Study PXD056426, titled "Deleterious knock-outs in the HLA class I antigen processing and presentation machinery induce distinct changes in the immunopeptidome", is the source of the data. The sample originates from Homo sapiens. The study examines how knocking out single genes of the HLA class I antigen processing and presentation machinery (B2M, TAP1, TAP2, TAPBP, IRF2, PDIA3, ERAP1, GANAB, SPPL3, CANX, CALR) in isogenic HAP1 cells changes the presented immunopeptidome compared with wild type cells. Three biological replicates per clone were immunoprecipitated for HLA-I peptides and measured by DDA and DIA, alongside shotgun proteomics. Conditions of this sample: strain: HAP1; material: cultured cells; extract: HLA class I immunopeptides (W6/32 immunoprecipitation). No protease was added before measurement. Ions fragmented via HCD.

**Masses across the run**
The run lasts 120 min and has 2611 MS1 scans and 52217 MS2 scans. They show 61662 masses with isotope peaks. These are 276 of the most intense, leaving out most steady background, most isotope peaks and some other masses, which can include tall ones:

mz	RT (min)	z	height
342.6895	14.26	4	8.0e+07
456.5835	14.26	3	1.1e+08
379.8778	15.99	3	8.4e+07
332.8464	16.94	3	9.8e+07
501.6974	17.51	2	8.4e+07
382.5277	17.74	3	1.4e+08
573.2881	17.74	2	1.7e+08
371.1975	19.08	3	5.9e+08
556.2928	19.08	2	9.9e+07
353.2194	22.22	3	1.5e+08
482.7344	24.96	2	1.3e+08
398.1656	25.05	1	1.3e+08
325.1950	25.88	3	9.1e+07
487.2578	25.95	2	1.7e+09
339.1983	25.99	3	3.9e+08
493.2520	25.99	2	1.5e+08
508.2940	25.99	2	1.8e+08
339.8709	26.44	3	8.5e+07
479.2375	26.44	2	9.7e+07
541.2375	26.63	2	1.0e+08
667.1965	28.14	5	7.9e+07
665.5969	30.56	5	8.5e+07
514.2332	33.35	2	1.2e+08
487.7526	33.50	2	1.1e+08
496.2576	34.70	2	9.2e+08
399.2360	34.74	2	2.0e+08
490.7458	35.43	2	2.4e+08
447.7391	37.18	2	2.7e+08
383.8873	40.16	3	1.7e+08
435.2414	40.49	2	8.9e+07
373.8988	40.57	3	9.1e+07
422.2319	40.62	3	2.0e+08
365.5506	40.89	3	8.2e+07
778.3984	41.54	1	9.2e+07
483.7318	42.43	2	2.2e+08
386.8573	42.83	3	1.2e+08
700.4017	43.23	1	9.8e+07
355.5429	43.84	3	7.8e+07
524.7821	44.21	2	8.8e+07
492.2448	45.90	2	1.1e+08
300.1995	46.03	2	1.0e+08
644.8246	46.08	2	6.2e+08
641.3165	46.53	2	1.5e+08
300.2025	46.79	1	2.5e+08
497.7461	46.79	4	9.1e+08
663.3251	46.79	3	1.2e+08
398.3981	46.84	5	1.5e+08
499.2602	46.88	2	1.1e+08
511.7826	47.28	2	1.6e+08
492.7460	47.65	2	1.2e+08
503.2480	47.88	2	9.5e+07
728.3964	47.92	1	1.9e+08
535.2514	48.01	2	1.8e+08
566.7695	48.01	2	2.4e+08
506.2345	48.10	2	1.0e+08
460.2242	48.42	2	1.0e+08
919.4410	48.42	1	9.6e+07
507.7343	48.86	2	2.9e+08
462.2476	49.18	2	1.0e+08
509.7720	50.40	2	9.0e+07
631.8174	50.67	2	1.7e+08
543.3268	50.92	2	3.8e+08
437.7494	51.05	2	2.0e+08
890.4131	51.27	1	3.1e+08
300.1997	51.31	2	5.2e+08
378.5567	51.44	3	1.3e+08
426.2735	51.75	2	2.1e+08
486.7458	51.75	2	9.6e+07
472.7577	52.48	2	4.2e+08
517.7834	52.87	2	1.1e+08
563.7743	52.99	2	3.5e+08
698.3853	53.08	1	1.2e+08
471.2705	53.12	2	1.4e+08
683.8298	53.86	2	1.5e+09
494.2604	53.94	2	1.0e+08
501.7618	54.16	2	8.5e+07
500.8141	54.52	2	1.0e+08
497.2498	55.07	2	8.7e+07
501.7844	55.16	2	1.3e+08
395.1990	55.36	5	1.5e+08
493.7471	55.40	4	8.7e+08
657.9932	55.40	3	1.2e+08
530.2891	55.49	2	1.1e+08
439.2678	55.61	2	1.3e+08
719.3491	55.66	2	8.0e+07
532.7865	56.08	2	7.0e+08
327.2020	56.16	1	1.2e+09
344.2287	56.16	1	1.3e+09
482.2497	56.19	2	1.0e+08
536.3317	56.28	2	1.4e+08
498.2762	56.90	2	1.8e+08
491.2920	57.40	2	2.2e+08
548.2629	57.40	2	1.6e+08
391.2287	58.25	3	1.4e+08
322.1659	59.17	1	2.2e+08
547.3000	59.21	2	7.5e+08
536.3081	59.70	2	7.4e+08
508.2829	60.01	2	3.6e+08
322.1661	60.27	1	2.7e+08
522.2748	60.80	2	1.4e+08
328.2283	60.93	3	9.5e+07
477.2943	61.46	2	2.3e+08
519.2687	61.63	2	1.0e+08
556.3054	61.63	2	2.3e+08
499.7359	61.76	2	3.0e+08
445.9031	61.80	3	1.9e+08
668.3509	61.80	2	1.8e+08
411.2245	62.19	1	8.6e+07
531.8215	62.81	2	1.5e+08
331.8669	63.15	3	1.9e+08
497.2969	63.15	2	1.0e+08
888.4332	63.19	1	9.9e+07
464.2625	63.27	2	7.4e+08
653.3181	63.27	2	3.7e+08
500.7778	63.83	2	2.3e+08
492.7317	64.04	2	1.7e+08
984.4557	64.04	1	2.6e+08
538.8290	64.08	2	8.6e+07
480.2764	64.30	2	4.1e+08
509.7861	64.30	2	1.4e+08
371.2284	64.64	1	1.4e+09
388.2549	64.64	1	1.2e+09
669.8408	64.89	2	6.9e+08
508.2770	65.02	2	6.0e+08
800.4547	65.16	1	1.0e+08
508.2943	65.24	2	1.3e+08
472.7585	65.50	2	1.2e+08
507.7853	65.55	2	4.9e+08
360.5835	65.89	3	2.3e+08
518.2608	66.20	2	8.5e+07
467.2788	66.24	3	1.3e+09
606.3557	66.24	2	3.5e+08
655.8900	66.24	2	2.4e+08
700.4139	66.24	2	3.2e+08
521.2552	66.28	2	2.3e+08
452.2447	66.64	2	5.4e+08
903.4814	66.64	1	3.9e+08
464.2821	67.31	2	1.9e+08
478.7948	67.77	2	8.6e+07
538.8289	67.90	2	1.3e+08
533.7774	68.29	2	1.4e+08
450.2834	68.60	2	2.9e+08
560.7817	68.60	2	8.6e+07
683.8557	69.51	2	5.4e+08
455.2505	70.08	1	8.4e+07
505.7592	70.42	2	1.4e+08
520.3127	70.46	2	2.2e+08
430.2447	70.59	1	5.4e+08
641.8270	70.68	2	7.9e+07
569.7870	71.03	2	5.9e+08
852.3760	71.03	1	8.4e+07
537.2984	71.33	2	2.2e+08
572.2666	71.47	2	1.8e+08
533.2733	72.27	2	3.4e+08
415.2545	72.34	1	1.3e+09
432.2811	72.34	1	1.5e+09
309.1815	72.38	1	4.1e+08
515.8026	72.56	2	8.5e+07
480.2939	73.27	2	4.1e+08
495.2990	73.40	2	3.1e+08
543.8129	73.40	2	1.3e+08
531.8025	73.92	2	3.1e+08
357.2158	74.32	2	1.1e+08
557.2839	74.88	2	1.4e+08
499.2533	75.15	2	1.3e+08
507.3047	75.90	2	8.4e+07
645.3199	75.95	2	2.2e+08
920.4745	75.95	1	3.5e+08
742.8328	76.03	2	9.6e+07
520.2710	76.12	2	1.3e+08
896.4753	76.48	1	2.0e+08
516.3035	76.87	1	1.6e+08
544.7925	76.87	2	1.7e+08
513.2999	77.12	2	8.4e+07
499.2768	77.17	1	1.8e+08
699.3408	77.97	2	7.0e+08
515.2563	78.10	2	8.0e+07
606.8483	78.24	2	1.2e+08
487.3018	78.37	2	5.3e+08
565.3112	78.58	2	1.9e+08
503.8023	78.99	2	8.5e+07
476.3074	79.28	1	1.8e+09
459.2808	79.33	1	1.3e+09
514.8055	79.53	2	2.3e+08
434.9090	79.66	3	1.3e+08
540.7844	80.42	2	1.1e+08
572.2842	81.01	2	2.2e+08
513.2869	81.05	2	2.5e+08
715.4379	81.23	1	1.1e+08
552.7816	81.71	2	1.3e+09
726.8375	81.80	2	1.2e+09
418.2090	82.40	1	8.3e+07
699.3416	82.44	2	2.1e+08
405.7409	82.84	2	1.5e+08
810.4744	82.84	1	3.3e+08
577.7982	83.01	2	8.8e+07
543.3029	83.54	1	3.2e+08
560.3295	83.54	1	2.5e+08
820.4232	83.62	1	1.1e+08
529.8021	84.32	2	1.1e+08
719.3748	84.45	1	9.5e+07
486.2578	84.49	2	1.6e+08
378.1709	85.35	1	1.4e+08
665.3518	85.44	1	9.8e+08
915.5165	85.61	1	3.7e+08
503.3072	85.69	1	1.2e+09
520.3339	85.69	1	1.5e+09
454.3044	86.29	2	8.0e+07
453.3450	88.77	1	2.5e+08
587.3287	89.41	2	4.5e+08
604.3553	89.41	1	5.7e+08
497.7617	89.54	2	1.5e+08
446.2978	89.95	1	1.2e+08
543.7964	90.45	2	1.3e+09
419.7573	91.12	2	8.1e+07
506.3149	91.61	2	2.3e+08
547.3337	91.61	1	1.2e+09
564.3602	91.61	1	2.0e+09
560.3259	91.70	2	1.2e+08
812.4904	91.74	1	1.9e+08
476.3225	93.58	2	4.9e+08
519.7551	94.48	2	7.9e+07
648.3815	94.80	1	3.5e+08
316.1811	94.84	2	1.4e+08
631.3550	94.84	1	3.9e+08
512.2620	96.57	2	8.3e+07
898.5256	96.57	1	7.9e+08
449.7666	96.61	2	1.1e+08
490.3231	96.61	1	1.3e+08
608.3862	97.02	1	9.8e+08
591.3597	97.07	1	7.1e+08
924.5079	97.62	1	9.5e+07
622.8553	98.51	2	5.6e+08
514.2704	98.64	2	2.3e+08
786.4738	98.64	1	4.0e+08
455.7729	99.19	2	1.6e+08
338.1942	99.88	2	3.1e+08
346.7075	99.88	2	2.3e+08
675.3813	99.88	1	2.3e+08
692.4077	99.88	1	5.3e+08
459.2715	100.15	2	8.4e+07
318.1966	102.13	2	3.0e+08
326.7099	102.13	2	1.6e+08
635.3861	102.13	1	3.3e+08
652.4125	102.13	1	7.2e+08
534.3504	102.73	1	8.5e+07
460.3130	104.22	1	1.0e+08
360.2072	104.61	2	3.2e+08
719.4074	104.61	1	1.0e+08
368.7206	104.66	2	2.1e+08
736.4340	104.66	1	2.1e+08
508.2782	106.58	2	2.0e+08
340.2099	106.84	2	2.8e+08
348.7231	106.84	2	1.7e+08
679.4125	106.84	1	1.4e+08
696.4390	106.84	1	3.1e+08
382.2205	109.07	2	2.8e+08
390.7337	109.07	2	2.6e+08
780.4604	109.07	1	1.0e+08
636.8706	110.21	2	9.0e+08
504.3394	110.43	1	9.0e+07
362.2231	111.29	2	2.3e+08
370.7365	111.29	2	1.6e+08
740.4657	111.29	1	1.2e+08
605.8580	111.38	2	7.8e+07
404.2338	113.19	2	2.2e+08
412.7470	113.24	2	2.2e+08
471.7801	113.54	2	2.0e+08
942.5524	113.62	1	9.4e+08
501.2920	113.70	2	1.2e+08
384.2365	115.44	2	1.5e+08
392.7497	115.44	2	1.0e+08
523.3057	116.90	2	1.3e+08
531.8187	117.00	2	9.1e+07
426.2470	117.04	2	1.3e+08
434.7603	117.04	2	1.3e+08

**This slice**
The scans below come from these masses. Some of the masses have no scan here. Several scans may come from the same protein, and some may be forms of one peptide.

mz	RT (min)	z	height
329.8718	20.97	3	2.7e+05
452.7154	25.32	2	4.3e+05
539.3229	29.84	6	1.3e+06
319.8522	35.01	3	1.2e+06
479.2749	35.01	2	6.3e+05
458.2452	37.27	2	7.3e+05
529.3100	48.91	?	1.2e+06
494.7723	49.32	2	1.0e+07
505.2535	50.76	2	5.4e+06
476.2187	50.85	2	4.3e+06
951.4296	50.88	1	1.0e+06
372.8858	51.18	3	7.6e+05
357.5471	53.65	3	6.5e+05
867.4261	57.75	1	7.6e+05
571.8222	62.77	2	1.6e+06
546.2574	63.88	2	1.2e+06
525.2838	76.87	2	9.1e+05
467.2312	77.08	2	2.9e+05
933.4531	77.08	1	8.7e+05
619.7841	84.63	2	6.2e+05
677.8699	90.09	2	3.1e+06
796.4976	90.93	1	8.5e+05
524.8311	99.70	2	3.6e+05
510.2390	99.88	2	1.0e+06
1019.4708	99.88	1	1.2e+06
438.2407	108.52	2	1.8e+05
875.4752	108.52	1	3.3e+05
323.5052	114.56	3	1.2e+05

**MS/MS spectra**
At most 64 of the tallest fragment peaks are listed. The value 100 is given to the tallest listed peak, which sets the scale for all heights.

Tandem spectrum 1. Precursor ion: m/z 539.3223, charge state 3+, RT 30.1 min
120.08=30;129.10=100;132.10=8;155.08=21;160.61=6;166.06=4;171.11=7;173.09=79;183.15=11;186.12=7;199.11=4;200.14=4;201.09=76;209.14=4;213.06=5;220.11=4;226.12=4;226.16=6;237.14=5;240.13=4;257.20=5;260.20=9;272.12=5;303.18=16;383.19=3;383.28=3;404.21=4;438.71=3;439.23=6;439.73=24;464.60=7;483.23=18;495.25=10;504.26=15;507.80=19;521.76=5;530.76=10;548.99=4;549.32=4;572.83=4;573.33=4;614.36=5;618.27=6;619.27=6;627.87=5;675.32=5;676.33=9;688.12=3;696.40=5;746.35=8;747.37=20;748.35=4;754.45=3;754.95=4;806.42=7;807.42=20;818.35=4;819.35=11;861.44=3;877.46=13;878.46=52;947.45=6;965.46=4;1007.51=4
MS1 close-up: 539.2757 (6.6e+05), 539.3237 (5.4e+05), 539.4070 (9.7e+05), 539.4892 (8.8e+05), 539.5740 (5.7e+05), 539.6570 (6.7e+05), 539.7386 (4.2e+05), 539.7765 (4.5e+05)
Assigned peaks: none made
Best candidate: none found

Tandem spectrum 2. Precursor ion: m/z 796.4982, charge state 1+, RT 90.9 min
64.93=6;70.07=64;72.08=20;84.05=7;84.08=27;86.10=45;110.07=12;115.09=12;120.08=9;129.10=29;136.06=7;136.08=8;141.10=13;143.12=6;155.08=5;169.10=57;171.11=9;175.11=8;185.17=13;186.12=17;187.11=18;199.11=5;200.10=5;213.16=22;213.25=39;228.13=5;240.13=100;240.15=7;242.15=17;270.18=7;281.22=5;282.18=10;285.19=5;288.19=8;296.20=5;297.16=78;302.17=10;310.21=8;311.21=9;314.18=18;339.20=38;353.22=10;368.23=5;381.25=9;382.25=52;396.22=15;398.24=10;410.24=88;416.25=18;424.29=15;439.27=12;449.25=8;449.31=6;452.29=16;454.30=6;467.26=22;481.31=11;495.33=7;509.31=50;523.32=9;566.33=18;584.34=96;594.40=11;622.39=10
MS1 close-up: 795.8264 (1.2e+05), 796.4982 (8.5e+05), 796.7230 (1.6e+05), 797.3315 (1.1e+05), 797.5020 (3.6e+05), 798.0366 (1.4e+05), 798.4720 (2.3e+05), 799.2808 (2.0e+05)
Assigned peaks: y2 +GV at 175.11, y3 +L at 288.19, y5 +AG at 416.25, y7 +PA at 584.34, b2 +VL at 213.16, b3 +P at 310.21, b4 +A at 381.25, b5 +A at 452.29, b6 +G at 509.31, b7 +L at 622.39, y3-H2O at 270.18, a2 at 185.17, a5 at 424.29, a6 at 481.31, a7 at 594.40, int AAG at 200.10, int GLG at 228.13, int PAA at 240.13, int AGL at 242.15, int LPA at 282.18, int PAAG at 297.16, int LPAA at 353.22, int PAAGL at 410.24, int PAAGLG at 467.26, immonium P at 70.07, immonium V at 72.08, immonium L/I at 86.10
Best candidate: VLPAAGLGV
Confidence: 99%
Close rivals: nothing close
Source protein: Podocalyxin-like protein 2 (PODXL2, Q9NZ53)

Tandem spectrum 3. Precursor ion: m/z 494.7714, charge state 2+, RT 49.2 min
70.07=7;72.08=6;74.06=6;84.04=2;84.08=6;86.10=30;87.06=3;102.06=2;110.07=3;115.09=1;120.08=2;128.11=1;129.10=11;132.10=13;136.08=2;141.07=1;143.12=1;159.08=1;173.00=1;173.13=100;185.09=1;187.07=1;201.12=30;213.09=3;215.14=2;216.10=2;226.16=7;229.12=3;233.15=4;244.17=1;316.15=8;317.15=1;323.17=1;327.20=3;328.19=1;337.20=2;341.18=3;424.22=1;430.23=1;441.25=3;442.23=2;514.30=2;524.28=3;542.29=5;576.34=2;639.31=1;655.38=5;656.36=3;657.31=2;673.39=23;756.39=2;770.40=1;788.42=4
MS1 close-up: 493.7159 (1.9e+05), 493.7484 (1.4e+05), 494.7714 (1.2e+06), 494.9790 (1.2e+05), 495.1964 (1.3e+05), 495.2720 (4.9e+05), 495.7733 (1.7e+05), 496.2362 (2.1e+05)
Assigned peaks: y1 +L at 132.10, y2 +T at 233.15, y5 +KTN at 576.34, y6 +P at 673.39, y6^2 at 337.20, y7 +D at 788.42, b2 +SL at 201.12, b3 +D at 316.15, b7 at 756.39, y2-H2O at 215.14, y4-H2O at 430.23, y6-H2O at 655.38, y6-NH3 at 656.36, y6-H2O^2 at 328.19, y7-H2O at 770.40, a2 at 173.13, int DP-CO at 185.09, int DP at 213.09, int TN at 216.10, int PK at 226.16, int LD at 229.12, int TNT at 317.15, int PKT at 327.20, int DPK at 341.18, int PKTN at 441.25, int DPKT at 442.23, int PKTNT at 542.29, immonium P at 70.07, immonium T at 74.06, immonium K-NH3 at 84.08, immonium L/I at 86.10, immonium N at 87.06
Best candidate: SLDPKTNTL
Confidence: 99%
Close rivals: nothing close
Source protein: Angio-associated migratory cell protein (AAMP, Q13685)

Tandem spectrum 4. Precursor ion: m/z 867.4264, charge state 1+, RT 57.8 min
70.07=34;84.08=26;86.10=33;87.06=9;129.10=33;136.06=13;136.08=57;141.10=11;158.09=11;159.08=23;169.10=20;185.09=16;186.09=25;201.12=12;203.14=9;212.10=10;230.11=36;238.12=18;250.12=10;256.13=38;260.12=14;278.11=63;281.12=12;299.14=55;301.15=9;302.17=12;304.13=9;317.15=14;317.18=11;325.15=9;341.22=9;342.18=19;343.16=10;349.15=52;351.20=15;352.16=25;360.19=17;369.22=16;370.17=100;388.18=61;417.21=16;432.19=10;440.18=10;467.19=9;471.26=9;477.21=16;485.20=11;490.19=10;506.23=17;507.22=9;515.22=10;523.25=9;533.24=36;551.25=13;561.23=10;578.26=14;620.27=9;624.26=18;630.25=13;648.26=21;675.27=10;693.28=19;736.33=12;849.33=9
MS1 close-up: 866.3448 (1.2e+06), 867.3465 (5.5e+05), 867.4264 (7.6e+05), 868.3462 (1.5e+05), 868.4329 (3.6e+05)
Assigned peaks: y2 +AL at 203.14, y3 +N at 317.18, b2 +SA at 159.08, b3 +T at 260.12, b4 +G at 317.15, b5 +A at 388.18, b6 +Y at 551.25, b8 +NA at 736.33, b4-H2O at 299.14, b5-H2O at 370.17, b6-H2O at 533.24, b7-NH3 at 648.26, a5 at 360.19, a6 at 523.25, int ATG-H2O at 212.10, int ATG at 230.11, int ATGA at 301.15, int AYN at 349.15, immonium L/I at 86.10, immonium N at 87.06, immonium Y at 136.08
Best candidate: SATGAYNAL
Confidence: 98%
Close rivals: nothing close
Source protein: Vacuolar protein sorting-associated protein 29 (VPS29, Q9UBQ0)

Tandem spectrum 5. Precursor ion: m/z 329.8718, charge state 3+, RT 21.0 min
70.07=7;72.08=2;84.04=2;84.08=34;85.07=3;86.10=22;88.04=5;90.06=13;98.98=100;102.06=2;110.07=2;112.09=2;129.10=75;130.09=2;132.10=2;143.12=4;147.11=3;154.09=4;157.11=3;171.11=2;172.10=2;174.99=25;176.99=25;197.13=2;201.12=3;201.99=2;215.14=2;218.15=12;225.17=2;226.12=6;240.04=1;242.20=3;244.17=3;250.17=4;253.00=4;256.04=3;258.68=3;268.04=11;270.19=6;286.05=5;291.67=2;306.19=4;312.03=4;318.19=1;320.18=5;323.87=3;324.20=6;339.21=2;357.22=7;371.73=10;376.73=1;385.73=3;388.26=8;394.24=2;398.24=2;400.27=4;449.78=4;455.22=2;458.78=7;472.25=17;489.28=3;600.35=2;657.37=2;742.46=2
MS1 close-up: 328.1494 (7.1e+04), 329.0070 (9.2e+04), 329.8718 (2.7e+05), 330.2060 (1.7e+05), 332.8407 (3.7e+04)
Assigned peaks: y1 +A at 90.06, y2 +K at 218.15, y4 +GL at 388.26, y5^2 +K at 258.68, b2 +RL at 270.19, b3 +S at 357.22, b4 +D at 472.25, b5 +K at 600.35, b6 +G at 657.37, b7^2 +L at 385.73, b8^2 +K at 449.78, y2-NH3 at 201.12, y5-NH3^2 at 250.17, b3-H2O at 339.21, b4-NH3 at 455.22, b5-H2O^2 at 291.67, b6-H2O^2 at 320.18, b7-H2O^2 at 376.73, a2 at 242.20, p-H2O^3 at 323.87, p-NH3^3 at 324.20, immonium K-NH3 at 84.08, immonium L/I at 86.10, immonium D at 88.04, immonium R-NH3 at 112.09
Best candidate: RLSDKGLKA
Confidence: 99%
Close rivals: nothing close
Source protein: Heterogeneous nuclear ribonucleoprotein U (HNRNPU, Q00839)

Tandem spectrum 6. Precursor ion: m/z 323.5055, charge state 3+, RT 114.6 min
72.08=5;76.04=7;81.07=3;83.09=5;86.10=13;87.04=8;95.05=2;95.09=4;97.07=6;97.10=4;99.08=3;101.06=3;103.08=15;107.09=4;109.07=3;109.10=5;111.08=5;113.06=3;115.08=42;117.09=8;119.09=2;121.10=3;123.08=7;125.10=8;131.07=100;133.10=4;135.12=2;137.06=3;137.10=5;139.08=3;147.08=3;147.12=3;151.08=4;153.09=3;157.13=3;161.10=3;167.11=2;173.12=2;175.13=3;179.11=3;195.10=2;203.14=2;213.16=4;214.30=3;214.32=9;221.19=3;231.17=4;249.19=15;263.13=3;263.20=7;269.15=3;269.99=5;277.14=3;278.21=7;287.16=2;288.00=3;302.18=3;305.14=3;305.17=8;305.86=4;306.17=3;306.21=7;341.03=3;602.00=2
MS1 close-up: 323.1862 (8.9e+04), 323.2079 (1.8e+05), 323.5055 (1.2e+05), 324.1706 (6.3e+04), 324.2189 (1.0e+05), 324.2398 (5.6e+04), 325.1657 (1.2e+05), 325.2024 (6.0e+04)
Assigned peaks: none made
Best candidate: no peptide assigned

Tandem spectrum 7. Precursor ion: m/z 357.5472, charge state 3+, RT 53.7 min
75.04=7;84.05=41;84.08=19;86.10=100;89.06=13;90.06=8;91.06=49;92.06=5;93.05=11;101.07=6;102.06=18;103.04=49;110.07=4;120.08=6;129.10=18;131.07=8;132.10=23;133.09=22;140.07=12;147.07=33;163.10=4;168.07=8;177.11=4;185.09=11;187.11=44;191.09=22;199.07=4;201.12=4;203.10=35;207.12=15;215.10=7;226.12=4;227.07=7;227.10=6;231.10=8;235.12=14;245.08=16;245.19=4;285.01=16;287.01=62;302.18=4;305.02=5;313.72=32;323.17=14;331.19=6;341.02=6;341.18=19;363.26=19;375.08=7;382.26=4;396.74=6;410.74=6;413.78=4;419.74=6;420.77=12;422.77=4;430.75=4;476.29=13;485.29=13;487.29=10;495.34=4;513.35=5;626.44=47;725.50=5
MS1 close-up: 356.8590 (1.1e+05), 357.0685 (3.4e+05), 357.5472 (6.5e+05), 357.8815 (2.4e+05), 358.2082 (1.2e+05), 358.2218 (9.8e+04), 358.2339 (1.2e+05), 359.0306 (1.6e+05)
Assigned peaks: y1 +L at 132.10, y2 +L at 245.19, y5 +PRK at 626.44, y5^2 at 313.72, y6 +V at 725.50, y6^2 at 363.26, y7^2 +D at 420.77, y8^2 +E at 485.29, b2 +TE at 231.10, y8-H2O^2 at 476.29, a2 at 203.10, int PRK at 382.26, int PRKL at 495.34, immonium E-H2O at 84.05, immonium K-NH3 at 84.08, immonium L/I at 86.10, immonium E at 102.06
Best candidate: TEDVPRKLL
Confidence: 99%
Close rivals: nothing close
Source protein: Large ribosomal subunit protein eL6 (RPL6, Q02878)

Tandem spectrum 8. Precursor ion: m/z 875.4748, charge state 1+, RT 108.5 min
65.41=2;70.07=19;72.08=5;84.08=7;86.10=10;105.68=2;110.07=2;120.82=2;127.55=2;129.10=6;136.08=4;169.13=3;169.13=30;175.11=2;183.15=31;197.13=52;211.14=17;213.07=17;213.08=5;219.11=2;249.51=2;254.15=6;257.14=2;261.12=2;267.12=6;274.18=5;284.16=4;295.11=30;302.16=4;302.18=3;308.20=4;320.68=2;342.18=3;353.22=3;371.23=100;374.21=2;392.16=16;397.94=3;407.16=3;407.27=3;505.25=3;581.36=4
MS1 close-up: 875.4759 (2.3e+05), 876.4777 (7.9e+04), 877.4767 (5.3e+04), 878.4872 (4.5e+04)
Assigned peaks: y2 +GV at 175.11, y3 +V at 274.18, y4 +P at 371.23, y6 +PI at 581.36, b2 +YM at 295.11, b3 +P at 392.16, b4 +I at 505.25, y4-H2O at 353.22, a2 at 267.12, int PV-CO at 169.13, int PI-CO at 183.15, int PV at 197.13, int PI at 211.14, int PVG at 254.15, int PIP at 308.20, int MPI at 342.18, int PIPV at 407.27, immonium P at 70.07, immonium V at 72.08, immonium L/I at 86.10, immonium Y at 136.08
Best candidate: YMPIPVGV
Confidence: 99%
Close rivals: nothing close
Source protein: 3-hydroxy-3-methylglutaryl-coenzyme A reductase (HMGCR, P04035)

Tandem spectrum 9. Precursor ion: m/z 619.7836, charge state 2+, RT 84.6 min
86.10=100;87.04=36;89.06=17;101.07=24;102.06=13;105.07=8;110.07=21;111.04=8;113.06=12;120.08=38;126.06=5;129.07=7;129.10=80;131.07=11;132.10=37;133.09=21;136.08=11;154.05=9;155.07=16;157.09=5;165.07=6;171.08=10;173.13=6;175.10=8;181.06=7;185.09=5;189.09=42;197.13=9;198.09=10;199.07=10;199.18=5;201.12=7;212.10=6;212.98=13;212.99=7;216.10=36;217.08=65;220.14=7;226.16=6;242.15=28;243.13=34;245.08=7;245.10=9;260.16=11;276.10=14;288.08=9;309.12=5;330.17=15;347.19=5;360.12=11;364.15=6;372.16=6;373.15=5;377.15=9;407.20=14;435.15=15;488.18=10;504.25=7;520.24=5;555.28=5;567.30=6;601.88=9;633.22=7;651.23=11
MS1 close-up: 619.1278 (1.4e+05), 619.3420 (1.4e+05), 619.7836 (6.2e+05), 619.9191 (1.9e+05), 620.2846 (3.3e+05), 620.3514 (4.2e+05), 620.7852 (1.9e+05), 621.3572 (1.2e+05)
Assigned peaks: y1 +L at 132.10, y2 +Q at 260.16, y3 +S at 347.19, b2 +SE at 217.08, b3 +F at 364.15, b6 +DGD at 651.23, y2-H2O at 242.15, y2-NH3 at 243.13, y3-NH3 at 330.17, b2-H2O at 199.07, b6-H2O at 633.22, a2 at 189.09, int DGD at 288.08, int FDGD at 435.15, immonium L/I at 86.10, immonium Q at 101.07, immonium E at 102.06, immonium F at 120.08
Best candidate: SEFDGDLQSQL
Confidence: 99%
Close rivals: nothing close
Source protein: E3 ubiquitin-protein ligase MYCBP2 (MYCBP2, O75592)

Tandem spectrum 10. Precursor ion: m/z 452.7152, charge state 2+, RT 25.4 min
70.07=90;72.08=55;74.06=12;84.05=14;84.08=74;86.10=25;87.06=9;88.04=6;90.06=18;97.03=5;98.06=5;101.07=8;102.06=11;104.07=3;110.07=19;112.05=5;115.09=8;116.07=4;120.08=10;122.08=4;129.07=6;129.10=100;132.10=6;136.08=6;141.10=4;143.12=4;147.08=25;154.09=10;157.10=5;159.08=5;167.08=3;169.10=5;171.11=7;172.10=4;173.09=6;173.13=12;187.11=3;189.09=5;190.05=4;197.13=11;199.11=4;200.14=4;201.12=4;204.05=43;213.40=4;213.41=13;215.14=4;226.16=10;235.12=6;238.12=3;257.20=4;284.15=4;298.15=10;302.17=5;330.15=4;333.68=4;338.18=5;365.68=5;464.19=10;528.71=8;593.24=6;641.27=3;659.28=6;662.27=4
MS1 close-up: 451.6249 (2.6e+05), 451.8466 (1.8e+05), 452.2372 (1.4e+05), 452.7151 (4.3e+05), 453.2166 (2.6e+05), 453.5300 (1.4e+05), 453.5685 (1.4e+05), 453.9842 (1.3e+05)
Assigned peaks: y1 +A at 90.06, y2 +G at 147.08, b2 +SL at 201.12, b3 +H at 338.18, b6 +SSM[Oxidation] at 659.28, b6^2 at 330.15, y2-H2O at 129.07, b6-H2O at 641.27, a2 at 173.13, immonium V at 72.08, immonium L/I at 86.10, immonium H at 110.07
Best candidate: SLHSSM[Oxidation]VGA
Confidence: 75%
Close rivals: nothing close
Source protein: Midasin (MDN1, Q9NU22), if the peptide is right

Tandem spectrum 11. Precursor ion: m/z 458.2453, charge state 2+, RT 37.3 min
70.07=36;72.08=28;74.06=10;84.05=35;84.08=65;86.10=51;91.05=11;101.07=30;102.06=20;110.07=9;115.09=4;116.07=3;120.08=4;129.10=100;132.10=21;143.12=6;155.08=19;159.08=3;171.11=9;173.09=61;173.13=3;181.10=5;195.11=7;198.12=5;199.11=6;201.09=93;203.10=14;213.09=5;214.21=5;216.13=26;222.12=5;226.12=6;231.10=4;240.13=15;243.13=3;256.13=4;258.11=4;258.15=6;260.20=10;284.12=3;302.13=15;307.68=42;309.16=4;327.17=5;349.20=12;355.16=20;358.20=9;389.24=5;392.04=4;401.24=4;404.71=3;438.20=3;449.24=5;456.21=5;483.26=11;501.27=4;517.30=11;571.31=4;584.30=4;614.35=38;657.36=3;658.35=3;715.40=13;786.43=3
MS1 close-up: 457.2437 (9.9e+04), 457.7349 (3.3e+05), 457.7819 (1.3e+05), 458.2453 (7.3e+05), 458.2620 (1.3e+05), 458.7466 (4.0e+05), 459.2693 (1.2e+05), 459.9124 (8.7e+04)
Assigned peaks: y1 +I at 132.10, y2 +K at 260.20, y3 +E at 389.24, y5 +GA at 517.30, y6 +P at 614.35, y6^2 at 307.68, y7 +T at 715.40, y7^2 at 358.20, b2 +AE at 201.09, b3 +T at 302.13, b5 +PG at 456.21, y7-H2O^2 at 349.20, b3-H2O at 284.12, b5-H2O at 438.20, a2 at 173.09, p-H2O^2 at 449.24, int PG at 155.08, int TP-CO at 171.11, int TP-H2O at 181.10, int TP at 199.11, int ET-CO at 203.10, int ET-H2O at 213.09, int PGA at 226.12, int ET at 231.10, int EK-H2O at 240.13, int TPG at 256.13, int GAE at 258.11, int EK at 258.15, int TPGA at 327.17, int PGAE at 355.16, int PGAEK at 483.26, immonium P at 70.07, immonium T at 74.06, immonium E-H2O at 84.05, immonium K-NH3 at 84.08, immonium L/I at 86.10, immonium E at 102.06
Best candidate: AETPGAEKI
Confidence: 95%
Close rivals: nothing close
Source protein: Forkhead box protein N2 (FOXN2, P32314)

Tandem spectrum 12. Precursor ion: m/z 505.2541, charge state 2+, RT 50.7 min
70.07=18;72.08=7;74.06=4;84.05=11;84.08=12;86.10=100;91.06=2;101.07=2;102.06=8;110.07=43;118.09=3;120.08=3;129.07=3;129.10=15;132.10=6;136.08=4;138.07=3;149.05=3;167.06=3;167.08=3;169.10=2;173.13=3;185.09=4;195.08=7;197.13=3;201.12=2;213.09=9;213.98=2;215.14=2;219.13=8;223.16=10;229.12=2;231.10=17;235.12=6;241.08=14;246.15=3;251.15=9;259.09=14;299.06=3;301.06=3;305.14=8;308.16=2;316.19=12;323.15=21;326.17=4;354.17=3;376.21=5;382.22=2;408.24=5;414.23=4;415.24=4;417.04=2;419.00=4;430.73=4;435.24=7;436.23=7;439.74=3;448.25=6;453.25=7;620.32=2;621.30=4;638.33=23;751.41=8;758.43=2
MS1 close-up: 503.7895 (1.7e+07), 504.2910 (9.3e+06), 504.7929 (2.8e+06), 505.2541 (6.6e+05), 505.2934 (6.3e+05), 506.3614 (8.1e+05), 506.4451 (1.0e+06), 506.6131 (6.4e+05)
Assigned peaks: y1 +L at 132.10, y2 +S at 219.13, y3 +P at 316.19, y4 +H at 453.25, y6 +GQ at 638.33, y7 +I at 751.41, y7^2 at 376.21, b2 +EE at 259.09, y2-H2O at 201.12, y4-H2O at 435.24, y6-H2O at 620.32, y6-NH3 at 621.30, b2-H2O at 241.08, b3-H2O at 354.17, a1 at 102.06, a2 at 231.10, int PS-H2O at 167.08, int PS at 185.09, int HP at 235.12, int GQH at 323.15, int IGQH at 436.23, immonium P at 70.07, immonium E-H2O at 84.05, immonium L/I at 86.10, immonium Q at 101.07, immonium H at 110.07
Best candidate: EEIGQHPSL
Confidence: 99%
Close rivals: nothing close
Source protein: Activin receptor type-2B (ACVR2B, Q13705) (or a close relative)

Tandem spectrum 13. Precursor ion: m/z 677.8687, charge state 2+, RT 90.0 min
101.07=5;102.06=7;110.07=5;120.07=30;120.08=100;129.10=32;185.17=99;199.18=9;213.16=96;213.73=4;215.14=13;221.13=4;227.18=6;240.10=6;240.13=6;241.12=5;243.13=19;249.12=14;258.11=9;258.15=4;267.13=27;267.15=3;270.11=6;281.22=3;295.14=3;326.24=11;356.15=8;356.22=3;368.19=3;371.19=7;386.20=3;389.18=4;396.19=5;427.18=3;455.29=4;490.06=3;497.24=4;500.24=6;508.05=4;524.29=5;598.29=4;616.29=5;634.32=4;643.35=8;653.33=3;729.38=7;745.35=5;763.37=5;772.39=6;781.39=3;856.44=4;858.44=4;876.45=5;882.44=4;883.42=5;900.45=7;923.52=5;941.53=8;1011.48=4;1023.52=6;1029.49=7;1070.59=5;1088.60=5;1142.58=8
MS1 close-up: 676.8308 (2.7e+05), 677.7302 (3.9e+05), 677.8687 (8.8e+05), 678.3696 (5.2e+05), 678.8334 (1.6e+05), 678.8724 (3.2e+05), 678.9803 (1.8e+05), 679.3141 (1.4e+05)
Assigned peaks: y1 +T at 120.07, y2 +F at 267.13, y5 +KTF at 643.35, y6 +E at 772.39, y7 +Q at 900.45, y8 +E at 1029.49, y9 +L at 1142.58, b2 +VL at 213.16, b3 +L at 326.24, b4 +E at 455.29, b8 at 941.53, b9 +F at 1088.60, y1-H2O at 102.06, y2-H2O at 249.12, y3-H2O at 396.19, y4-H2O at 497.24, y7-H2O at 882.44, y7-NH3 at 883.42, y8-H2O at 1011.48, b8-H2O at 923.52, b9-H2O at 1070.59, a2 at 185.17, int LL-CO at 199.18, int LE-CO at 215.14, int LL at 227.18, int EQ-H2O at 240.10, int EK-H2O at 240.13, int LE at 243.13, int EQ at 258.11, int EK at 258.15, int FF-CO at 267.15, int FF at 295.14, int LLE at 356.22, int QEK-H2O at 368.19, int LEQ at 371.19, int QEK at 386.20, int LEQE at 500.24, int KTFF at 524.29, immonium Q at 101.07, immonium F at 120.08
Best candidate: VLLEQEKTFFT
Confidence: 99%
Close rivals: nothing close
Source protein: Tumor necrosis factor receptor superfamily member 19 (TNFRSF19, Q9NS68)

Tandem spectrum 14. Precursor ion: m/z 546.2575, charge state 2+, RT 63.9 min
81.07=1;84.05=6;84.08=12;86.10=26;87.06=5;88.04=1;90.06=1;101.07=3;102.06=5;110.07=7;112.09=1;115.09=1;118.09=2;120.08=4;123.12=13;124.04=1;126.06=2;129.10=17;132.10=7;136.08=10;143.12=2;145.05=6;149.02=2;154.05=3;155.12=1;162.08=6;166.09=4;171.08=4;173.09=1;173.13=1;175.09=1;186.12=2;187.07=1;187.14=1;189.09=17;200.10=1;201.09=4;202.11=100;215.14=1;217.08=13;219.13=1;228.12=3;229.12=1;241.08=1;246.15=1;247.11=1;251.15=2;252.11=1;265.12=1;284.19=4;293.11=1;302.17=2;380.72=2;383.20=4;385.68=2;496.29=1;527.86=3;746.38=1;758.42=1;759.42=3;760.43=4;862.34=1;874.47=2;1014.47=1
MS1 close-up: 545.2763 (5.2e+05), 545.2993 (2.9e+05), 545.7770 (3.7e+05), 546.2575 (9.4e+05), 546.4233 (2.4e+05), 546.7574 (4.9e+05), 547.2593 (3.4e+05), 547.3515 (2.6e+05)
Assigned peaks: y1 +L at 132.10, y2 +N at 246.15, y3 +H at 383.20, y4 +L at 496.29, y6 +SY at 746.38, b2 +SE at 217.08, y2-NH3 at 229.12, a2 at 189.09, immonium E-H2O at 84.05, immonium L/I at 86.10, immonium N at 87.06, immonium E at 102.06, immonium H at 110.07, immonium Y at 136.08
Best candidate: SEESYLHNL
Confidence: 99%
Close rivals: nothing close
Source protein: Tensin-3 (TNS3, Q68CZ2)

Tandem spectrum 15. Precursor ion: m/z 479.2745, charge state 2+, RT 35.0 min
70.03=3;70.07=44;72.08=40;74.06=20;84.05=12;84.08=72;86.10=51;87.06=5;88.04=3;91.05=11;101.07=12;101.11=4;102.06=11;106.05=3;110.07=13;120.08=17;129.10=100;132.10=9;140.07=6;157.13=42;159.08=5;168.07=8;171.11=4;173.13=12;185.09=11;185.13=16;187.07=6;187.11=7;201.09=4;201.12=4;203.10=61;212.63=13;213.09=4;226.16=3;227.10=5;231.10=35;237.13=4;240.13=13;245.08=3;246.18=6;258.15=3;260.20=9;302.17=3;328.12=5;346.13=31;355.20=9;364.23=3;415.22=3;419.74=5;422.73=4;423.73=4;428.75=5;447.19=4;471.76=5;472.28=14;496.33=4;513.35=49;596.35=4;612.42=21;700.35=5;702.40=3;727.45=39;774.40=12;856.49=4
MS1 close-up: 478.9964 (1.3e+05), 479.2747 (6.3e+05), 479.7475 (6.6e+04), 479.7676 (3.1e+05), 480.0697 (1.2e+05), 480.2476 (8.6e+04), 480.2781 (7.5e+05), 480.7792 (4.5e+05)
Relative to scan 7, the neutral mass is about 113.09 Da lighter. The peaks in common include scan 7's b2 and y1. Moved by the same mass, divided by the ion's charge: scan 7's y5 to 513.35 (y4 here), y6 to 612.42 (y5 here), y7^2 to 364.23 (y6^2 here), y8^2 to 428.75 (y7^2 here).
Assigned peaks: y1 +L at 132.10, y2 +K at 260.20, y4 +PR at 513.35, y5 +V at 612.42, y6 +D at 727.45, y6^2 at 364.23, y7 +E at 856.49, y7^2 at 428.75, b2 +TE at 231.10, b3 +D at 346.13, y4-NH3 at 496.33, y7-H2O^2 at 419.74, b2-H2O at 213.09, b3-H2O at 328.12, a1 at 74.06, a2 at 203.10, int ED at 245.08, immonium P at 70.07, immonium V at 72.08, immonium E-H2O at 84.05, immonium K-NH3 at 84.08, immonium L/I at 86.10, immonium D at 88.04, immonium K at 101.11, immonium E at 102.06
Best candidate: TEDVPRKL
Confidence: 99%
Close rivals: nothing close
Source protein: Large ribosomal subunit protein eL6 (RPL6, Q02878)

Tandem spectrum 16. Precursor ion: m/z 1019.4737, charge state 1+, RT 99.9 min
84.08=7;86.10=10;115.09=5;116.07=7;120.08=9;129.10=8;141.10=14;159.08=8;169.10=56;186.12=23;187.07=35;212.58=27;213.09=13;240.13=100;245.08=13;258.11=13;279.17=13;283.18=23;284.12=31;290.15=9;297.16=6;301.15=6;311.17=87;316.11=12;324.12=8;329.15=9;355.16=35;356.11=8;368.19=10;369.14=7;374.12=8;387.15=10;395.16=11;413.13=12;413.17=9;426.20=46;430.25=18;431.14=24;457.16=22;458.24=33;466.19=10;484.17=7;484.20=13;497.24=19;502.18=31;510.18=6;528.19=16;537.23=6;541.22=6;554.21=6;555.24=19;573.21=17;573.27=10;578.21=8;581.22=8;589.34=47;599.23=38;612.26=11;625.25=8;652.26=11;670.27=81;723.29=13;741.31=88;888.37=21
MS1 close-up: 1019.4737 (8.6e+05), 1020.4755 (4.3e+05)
Assigned peaks: y2 +FL at 279.17, y6 at 589.34, b2 +GE at 187.07, b3 +E at 316.11, b4 +D at 431.14, b5 +P at 528.19, b6 +A at 599.23, b7 +A at 670.27, b8 +A at 741.31, b9 +F at 888.37, b5-H2O at 510.18, b6-H2O at 581.22, b7-H2O at 652.26, b8-H2O at 723.29, a2 at 159.08, int PAA at 240.13, int DPA at 284.12, int AAF at 290.15, int PAAA at 311.17, int DPAA at 355.16, int EED-H2O at 356.11, int EED at 374.12, int EDPA at 413.17, int PAAAF at 458.24, immonium L/I at 86.10, immonium F at 120.08
Best candidate: GEEDPAAAFL
Confidence: 99%
Close rivals: nothing close
Source protein: Clathrin light chain A (CLTA, P09496)

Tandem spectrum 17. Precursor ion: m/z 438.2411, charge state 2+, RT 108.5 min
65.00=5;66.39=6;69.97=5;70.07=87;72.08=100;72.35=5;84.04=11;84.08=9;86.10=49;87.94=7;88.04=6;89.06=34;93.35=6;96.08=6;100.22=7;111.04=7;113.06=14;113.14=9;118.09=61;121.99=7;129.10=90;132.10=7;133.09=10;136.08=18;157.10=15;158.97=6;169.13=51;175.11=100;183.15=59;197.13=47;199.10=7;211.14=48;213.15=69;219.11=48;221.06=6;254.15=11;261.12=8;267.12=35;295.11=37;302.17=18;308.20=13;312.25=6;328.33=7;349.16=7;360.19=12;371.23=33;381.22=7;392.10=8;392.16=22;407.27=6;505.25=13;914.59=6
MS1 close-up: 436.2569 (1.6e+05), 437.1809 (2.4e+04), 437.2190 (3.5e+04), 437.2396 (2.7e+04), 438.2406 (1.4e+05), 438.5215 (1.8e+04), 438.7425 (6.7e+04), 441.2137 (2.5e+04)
Same neutral mass as scan 8, at another charge and at about the same time. Recurring here: that scan's b2, b3, b4, y2 and y4.
Assigned peaks: y1 +V at 118.09, y2 +G at 175.11, y4 +PV at 371.23, b2 +YM at 295.11, b3 +P at 392.16, b4 +I at 505.25, y2-H2O at 157.10, a2 at 267.12, int PV-CO at 169.13, int PI-CO at 183.15, int PV at 197.13, int PI at 211.14, int PVG at 254.15, int PIP at 308.20, int PIPV at 407.27, immonium P at 70.07, immonium V at 72.08, immonium L/I at 86.10, immonium Y at 136.08
Best candidate: YMPIPVGV
Confidence: 95%
Close rivals: nothing close
Source protein: 3-hydroxy-3-methylglutaryl-coenzyme A reductase (HMGCR, P04035)

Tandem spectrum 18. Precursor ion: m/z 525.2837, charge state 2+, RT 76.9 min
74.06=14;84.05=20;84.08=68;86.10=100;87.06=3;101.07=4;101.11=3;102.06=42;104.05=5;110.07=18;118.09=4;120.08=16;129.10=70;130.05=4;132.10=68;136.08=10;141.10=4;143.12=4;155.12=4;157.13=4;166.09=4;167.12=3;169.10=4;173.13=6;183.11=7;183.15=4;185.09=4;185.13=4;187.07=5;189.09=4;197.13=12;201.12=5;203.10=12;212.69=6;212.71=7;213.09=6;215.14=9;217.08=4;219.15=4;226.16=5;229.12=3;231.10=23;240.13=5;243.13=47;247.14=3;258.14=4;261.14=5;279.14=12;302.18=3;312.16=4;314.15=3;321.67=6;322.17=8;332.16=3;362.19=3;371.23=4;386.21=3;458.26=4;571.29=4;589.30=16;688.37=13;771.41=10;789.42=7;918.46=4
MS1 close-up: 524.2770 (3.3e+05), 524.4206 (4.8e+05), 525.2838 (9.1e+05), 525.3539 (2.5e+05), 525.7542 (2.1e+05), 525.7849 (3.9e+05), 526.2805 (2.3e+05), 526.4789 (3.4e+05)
Assigned peaks: y1 +L at 132.10, y2 +E at 261.14, y3 +T at 362.19, b2 +KE at 258.14, b3 +L at 371.23, b4 +S at 458.26, b5 +M at 589.30, b6 +V at 688.37, b7 +T at 789.42, b8 +E at 918.46, y2-H2O at 243.13, b2-H2O at 240.13, b5-H2O at 571.29, b7-H2O at 771.41, b7-H2O^2 at 386.21, a1 at 101.11, int LSM-H2O at 314.15, int LSM at 332.16, immonium T at 74.06, immonium E-H2O at 84.05, immonium K-NH3 at 84.08, immonium L/I at 86.10, immonium E at 102.06, immonium M at 104.05
Best candidate: KELSMVTEL
Confidence: 99%
Close rivals: nothing close
Source protein: Golgin subfamily B member 1 (GOLGB1, Q14789)

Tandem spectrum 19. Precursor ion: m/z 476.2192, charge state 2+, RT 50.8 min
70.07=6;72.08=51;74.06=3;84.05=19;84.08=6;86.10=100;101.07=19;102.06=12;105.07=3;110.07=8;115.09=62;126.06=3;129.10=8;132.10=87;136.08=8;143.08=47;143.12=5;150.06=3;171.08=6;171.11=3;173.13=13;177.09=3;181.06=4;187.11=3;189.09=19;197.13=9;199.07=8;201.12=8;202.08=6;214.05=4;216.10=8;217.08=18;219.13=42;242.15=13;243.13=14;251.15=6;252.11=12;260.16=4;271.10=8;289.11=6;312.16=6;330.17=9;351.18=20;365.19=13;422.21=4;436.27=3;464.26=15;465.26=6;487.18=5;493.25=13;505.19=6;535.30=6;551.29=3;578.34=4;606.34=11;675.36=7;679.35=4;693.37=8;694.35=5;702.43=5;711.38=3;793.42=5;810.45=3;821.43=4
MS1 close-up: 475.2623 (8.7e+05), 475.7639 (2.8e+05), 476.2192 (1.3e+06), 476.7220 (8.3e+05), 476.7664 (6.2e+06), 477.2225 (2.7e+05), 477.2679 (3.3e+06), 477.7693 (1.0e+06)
Assigned peaks: y1 +L at 132.10, y2 +S at 219.13, b2 +SE at 217.08, b5 +SNS at 505.19, y2-H2O at 201.12, y3-H2O at 330.17, b2-H2O at 199.07, b5-H2O at 487.18, a2 at 189.09, int SV at 187.11, int SN at 202.08, int SNS-H2O at 271.10, int SNS at 289.11, immonium V at 72.08, immonium E-H2O at 84.05, immonium L/I at 86.10, immonium E at 102.06
Best candidate: SESNSVESL
Confidence: 95%
Close rivals: nothing close
Source protein: Angio-associated migratory cell protein (AAMP, Q13685)
Looks chimeric with: AAVNHISQL (2+), giving b2 at 143.08, b3 at 242.15, y2 at 260.16, b5 at 493.25, b6 at 606.34, b7 at 693.37, y6 at 711.38, y7 at 810.45, b8 at 821.43

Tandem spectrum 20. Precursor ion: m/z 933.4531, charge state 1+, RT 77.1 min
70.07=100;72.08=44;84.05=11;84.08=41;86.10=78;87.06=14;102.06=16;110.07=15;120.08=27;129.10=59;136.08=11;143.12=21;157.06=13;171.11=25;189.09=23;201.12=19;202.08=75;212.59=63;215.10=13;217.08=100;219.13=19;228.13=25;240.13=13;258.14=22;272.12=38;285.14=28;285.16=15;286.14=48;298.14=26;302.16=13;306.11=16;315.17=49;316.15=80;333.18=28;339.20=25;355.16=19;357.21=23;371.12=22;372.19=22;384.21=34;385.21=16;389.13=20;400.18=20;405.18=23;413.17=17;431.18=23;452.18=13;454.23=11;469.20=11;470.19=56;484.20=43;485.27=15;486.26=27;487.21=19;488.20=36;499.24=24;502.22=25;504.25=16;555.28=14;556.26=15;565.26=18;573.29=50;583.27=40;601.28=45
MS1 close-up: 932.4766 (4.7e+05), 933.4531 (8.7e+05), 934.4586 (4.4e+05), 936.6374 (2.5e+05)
Assigned peaks: y2 +SL at 219.13, y3 +N at 333.18, b2 +SE at 217.08, b3 +V at 316.15, b4 +D at 431.18, b5 +G at 488.20, b6 +L at 601.28, y2-H2O at 201.12, y3-H2O at 315.17, y5-H2O at 485.27, y5-NH3 at 486.26, b4-H2O at 413.17, b5-H2O at 470.19, b6-H2O at 583.27, a2 at 189.09, a6 at 573.29, int VDG at 272.12, int GLN at 285.16, int DGL at 286.14, int GLNS at 372.19, int VDGL at 385.21, int DGLN at 400.18, immonium V at 72.08, immonium E-H2O at 84.05, immonium L/I at 86.10, immonium N at 87.06, immonium E at 102.06
Best candidate: SEVDGLNSL
Confidence: 99%
Close rivals: nothing close
Source protein: E3 ubiquitin-protein ligase MYCBP2 (MYCBP2, O75592)

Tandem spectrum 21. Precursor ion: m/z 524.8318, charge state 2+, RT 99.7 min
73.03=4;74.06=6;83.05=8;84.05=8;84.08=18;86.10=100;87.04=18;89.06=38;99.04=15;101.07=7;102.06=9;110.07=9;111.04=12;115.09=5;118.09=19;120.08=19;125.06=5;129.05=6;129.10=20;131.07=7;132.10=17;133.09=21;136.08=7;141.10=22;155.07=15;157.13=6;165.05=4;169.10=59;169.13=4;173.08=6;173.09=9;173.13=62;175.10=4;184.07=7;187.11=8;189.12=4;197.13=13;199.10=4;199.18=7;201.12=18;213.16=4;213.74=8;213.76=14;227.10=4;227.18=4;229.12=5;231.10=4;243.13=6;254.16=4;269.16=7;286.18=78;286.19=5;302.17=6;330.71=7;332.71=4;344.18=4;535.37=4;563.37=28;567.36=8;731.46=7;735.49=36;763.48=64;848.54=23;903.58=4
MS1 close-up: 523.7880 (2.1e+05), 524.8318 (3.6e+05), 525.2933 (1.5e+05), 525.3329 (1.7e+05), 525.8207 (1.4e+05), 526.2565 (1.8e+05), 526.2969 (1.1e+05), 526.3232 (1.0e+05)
Assigned peaks: y1 +V at 118.09, y2 +A at 189.12, y3 +P at 286.18, y8 at 848.54, b2 +SL at 201.12, b5 +PRL at 567.36, b6^2 +P at 332.71, b7 +V at 763.48, a2 at 173.13, a7 at 735.49, int PRLPV at 563.37, immonium L/I at 86.10
Best candidate: SLPRLPVPAV
Confidence: 99%
Close rivals: nothing close
Source protein: Carnitine O-palmitoyltransferase 1, liver isoform (CPT1A, P50416)

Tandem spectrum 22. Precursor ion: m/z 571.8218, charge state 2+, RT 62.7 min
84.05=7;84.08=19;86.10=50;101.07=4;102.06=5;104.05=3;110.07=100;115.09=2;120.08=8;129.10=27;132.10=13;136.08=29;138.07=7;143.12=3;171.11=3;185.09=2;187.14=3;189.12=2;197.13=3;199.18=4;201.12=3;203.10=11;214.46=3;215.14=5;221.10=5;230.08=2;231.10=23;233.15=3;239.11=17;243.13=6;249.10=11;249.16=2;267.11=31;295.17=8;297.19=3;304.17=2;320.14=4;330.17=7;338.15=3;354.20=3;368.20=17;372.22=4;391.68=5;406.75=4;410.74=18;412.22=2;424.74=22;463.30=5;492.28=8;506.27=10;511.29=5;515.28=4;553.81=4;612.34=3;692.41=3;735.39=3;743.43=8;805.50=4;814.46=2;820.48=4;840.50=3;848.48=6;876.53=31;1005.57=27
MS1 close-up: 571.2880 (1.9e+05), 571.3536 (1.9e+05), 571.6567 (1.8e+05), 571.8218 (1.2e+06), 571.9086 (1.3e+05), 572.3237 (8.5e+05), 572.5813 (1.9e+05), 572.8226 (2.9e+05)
Assigned peaks: y1 +L at 132.10, y2 +Y at 295.17, y5 +RQI at 692.41, y6 +L at 805.50, y7 +A at 876.53, y8 +E at 1005.57, b2 +HE at 267.11, b3 +A at 338.15, b5^2 +LR at 304.17, b6 +Q at 735.39, b6^2 at 368.20, b7 +I at 848.48, b7^2 at 424.74, b8^2 +Y at 506.27, b2-H2O at 249.10, b3-H2O at 320.14, a2 at 239.11, a7 at 820.48, immonium E-H2O at 84.05, immonium L/I at 86.10, immonium Q at 101.07, immonium E at 102.06, immonium H at 110.07, immonium Y at 136.08
Best candidate: HEALRQIYL
Confidence: 99%
Close rivals: nothing close
Source protein: Carnitine O-palmitoyltransferase 1, liver isoform (CPT1A, P50416)

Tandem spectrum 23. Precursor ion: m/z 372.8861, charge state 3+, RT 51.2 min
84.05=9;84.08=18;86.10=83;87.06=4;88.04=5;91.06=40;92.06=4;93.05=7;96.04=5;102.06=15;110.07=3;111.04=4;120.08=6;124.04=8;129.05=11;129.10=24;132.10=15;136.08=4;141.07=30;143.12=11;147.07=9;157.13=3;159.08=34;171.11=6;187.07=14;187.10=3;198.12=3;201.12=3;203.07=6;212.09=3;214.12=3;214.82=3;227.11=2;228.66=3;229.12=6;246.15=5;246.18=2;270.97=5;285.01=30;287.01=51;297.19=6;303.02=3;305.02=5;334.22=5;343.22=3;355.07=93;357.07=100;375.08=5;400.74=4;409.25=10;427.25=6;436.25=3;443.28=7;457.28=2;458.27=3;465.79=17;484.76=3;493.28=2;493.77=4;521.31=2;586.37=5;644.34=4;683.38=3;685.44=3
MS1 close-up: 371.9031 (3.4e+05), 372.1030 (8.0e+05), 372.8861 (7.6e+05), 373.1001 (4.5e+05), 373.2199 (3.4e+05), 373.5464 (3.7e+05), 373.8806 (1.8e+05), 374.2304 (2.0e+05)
Assigned peaks: y1 +L at 132.10, y2 +N at 246.15, y8^2 at 465.79, b2 +GE at 187.07, b6 at 644.34, b8^2 +KV at 436.25, b9^2 +N at 493.28, y2-NH3 at 229.12, y8-NH3^2 at 457.28, y9-H2O^2 at 521.31, b8-H2O^2 at 427.25, b9-NH3^2 at 484.76, a2 at 159.08, int SRTL at 458.27, immonium E-H2O at 84.05, immonium K-NH3 at 84.08, immonium L/I at 86.10, immonium N at 87.06, immonium E at 102.06
Best candidate: GESRTLKVNL
Confidence: 80%
Close rivals: nothing close
Source protein: Centrosomal protein of 192 kDa (CEP192, Q8TEP8), if the peptide is right

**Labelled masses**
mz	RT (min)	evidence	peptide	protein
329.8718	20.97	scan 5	RLSDKGLKA	HNRNPU
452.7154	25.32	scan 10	SLHSSM[Oxidation]VGA (uncertain)	MDN1, if the peptide is right
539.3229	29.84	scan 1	not assigned	-
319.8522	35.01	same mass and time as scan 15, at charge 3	TEDVPRKL	RPL6
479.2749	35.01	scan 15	TEDVPRKL	RPL6
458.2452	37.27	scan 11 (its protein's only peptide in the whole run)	AETPGAEKI	FOXN2 (rests on one peptide)
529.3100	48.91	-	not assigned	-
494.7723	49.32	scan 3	SLDPKTNTL	AAMP
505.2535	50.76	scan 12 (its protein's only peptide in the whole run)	EEIGQHPSL	ACVR2B (or a close relative) (rests on one peptide)
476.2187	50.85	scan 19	SESNSVESL	AAMP
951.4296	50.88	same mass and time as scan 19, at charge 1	SESNSVESL	AAMP
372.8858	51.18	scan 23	GESRTLKVNL (uncertain)	CEP192, if the peptide is right
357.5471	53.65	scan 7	TEDVPRKLL	RPL6
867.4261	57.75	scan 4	SATGAYNAL	VPS29
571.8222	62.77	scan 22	HEALRQIYL	CPT1A
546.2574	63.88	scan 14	SEESYLHNL	TNS3
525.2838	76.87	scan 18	KELSMVTEL	GOLGB1
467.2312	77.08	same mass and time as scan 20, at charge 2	SEVDGLNSL	MYCBP2
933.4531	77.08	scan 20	SEVDGLNSL	MYCBP2
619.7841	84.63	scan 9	SEFDGDLQSQL	MYCBP2
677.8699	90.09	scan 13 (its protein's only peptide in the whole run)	VLLEQEKTFFT	TNFRSF19 (rests on one peptide)
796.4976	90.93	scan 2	VLPAAGLGV	PODXL2
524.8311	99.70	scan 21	SLPRLPVPAV	CPT1A
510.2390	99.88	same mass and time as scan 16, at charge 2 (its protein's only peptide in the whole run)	GEEDPAAAFL	CLTA (rests on one peptide)
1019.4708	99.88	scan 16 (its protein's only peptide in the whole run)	GEEDPAAAFL	CLTA (rests on one peptide)
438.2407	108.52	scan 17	YMPIPVGV	HMGCR
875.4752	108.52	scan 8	YMPIPVGV	HMGCR
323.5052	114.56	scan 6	not assigned	-

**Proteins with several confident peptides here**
- Scans 3 and 19: 2 peptides of Angio-associated migratory cell protein (AAMP, Q13685). These scans cover residues 98-106 and 315-323 of its 434 residues.
- Scans 7 and 15: 2 peptides of Large ribosomal subunit protein eL6 (RPL6, Q02878). These scans cover residues 118-126 of its 288 residues.
- Scans 9 and 20: 2 peptides of E3 ubiquitin-protein ligase MYCBP2 (MYCBP2, O75592). These scans cover residues 1710-1718 and 1885-1895 of its 4678 residues.
- Scans 21 and 22: 2 peptides of Carnitine O-palmitoyltransferase 1, liver isoform (CPT1A, P50416). These scans cover residues 25-33 and 170-179 of its 773 residues.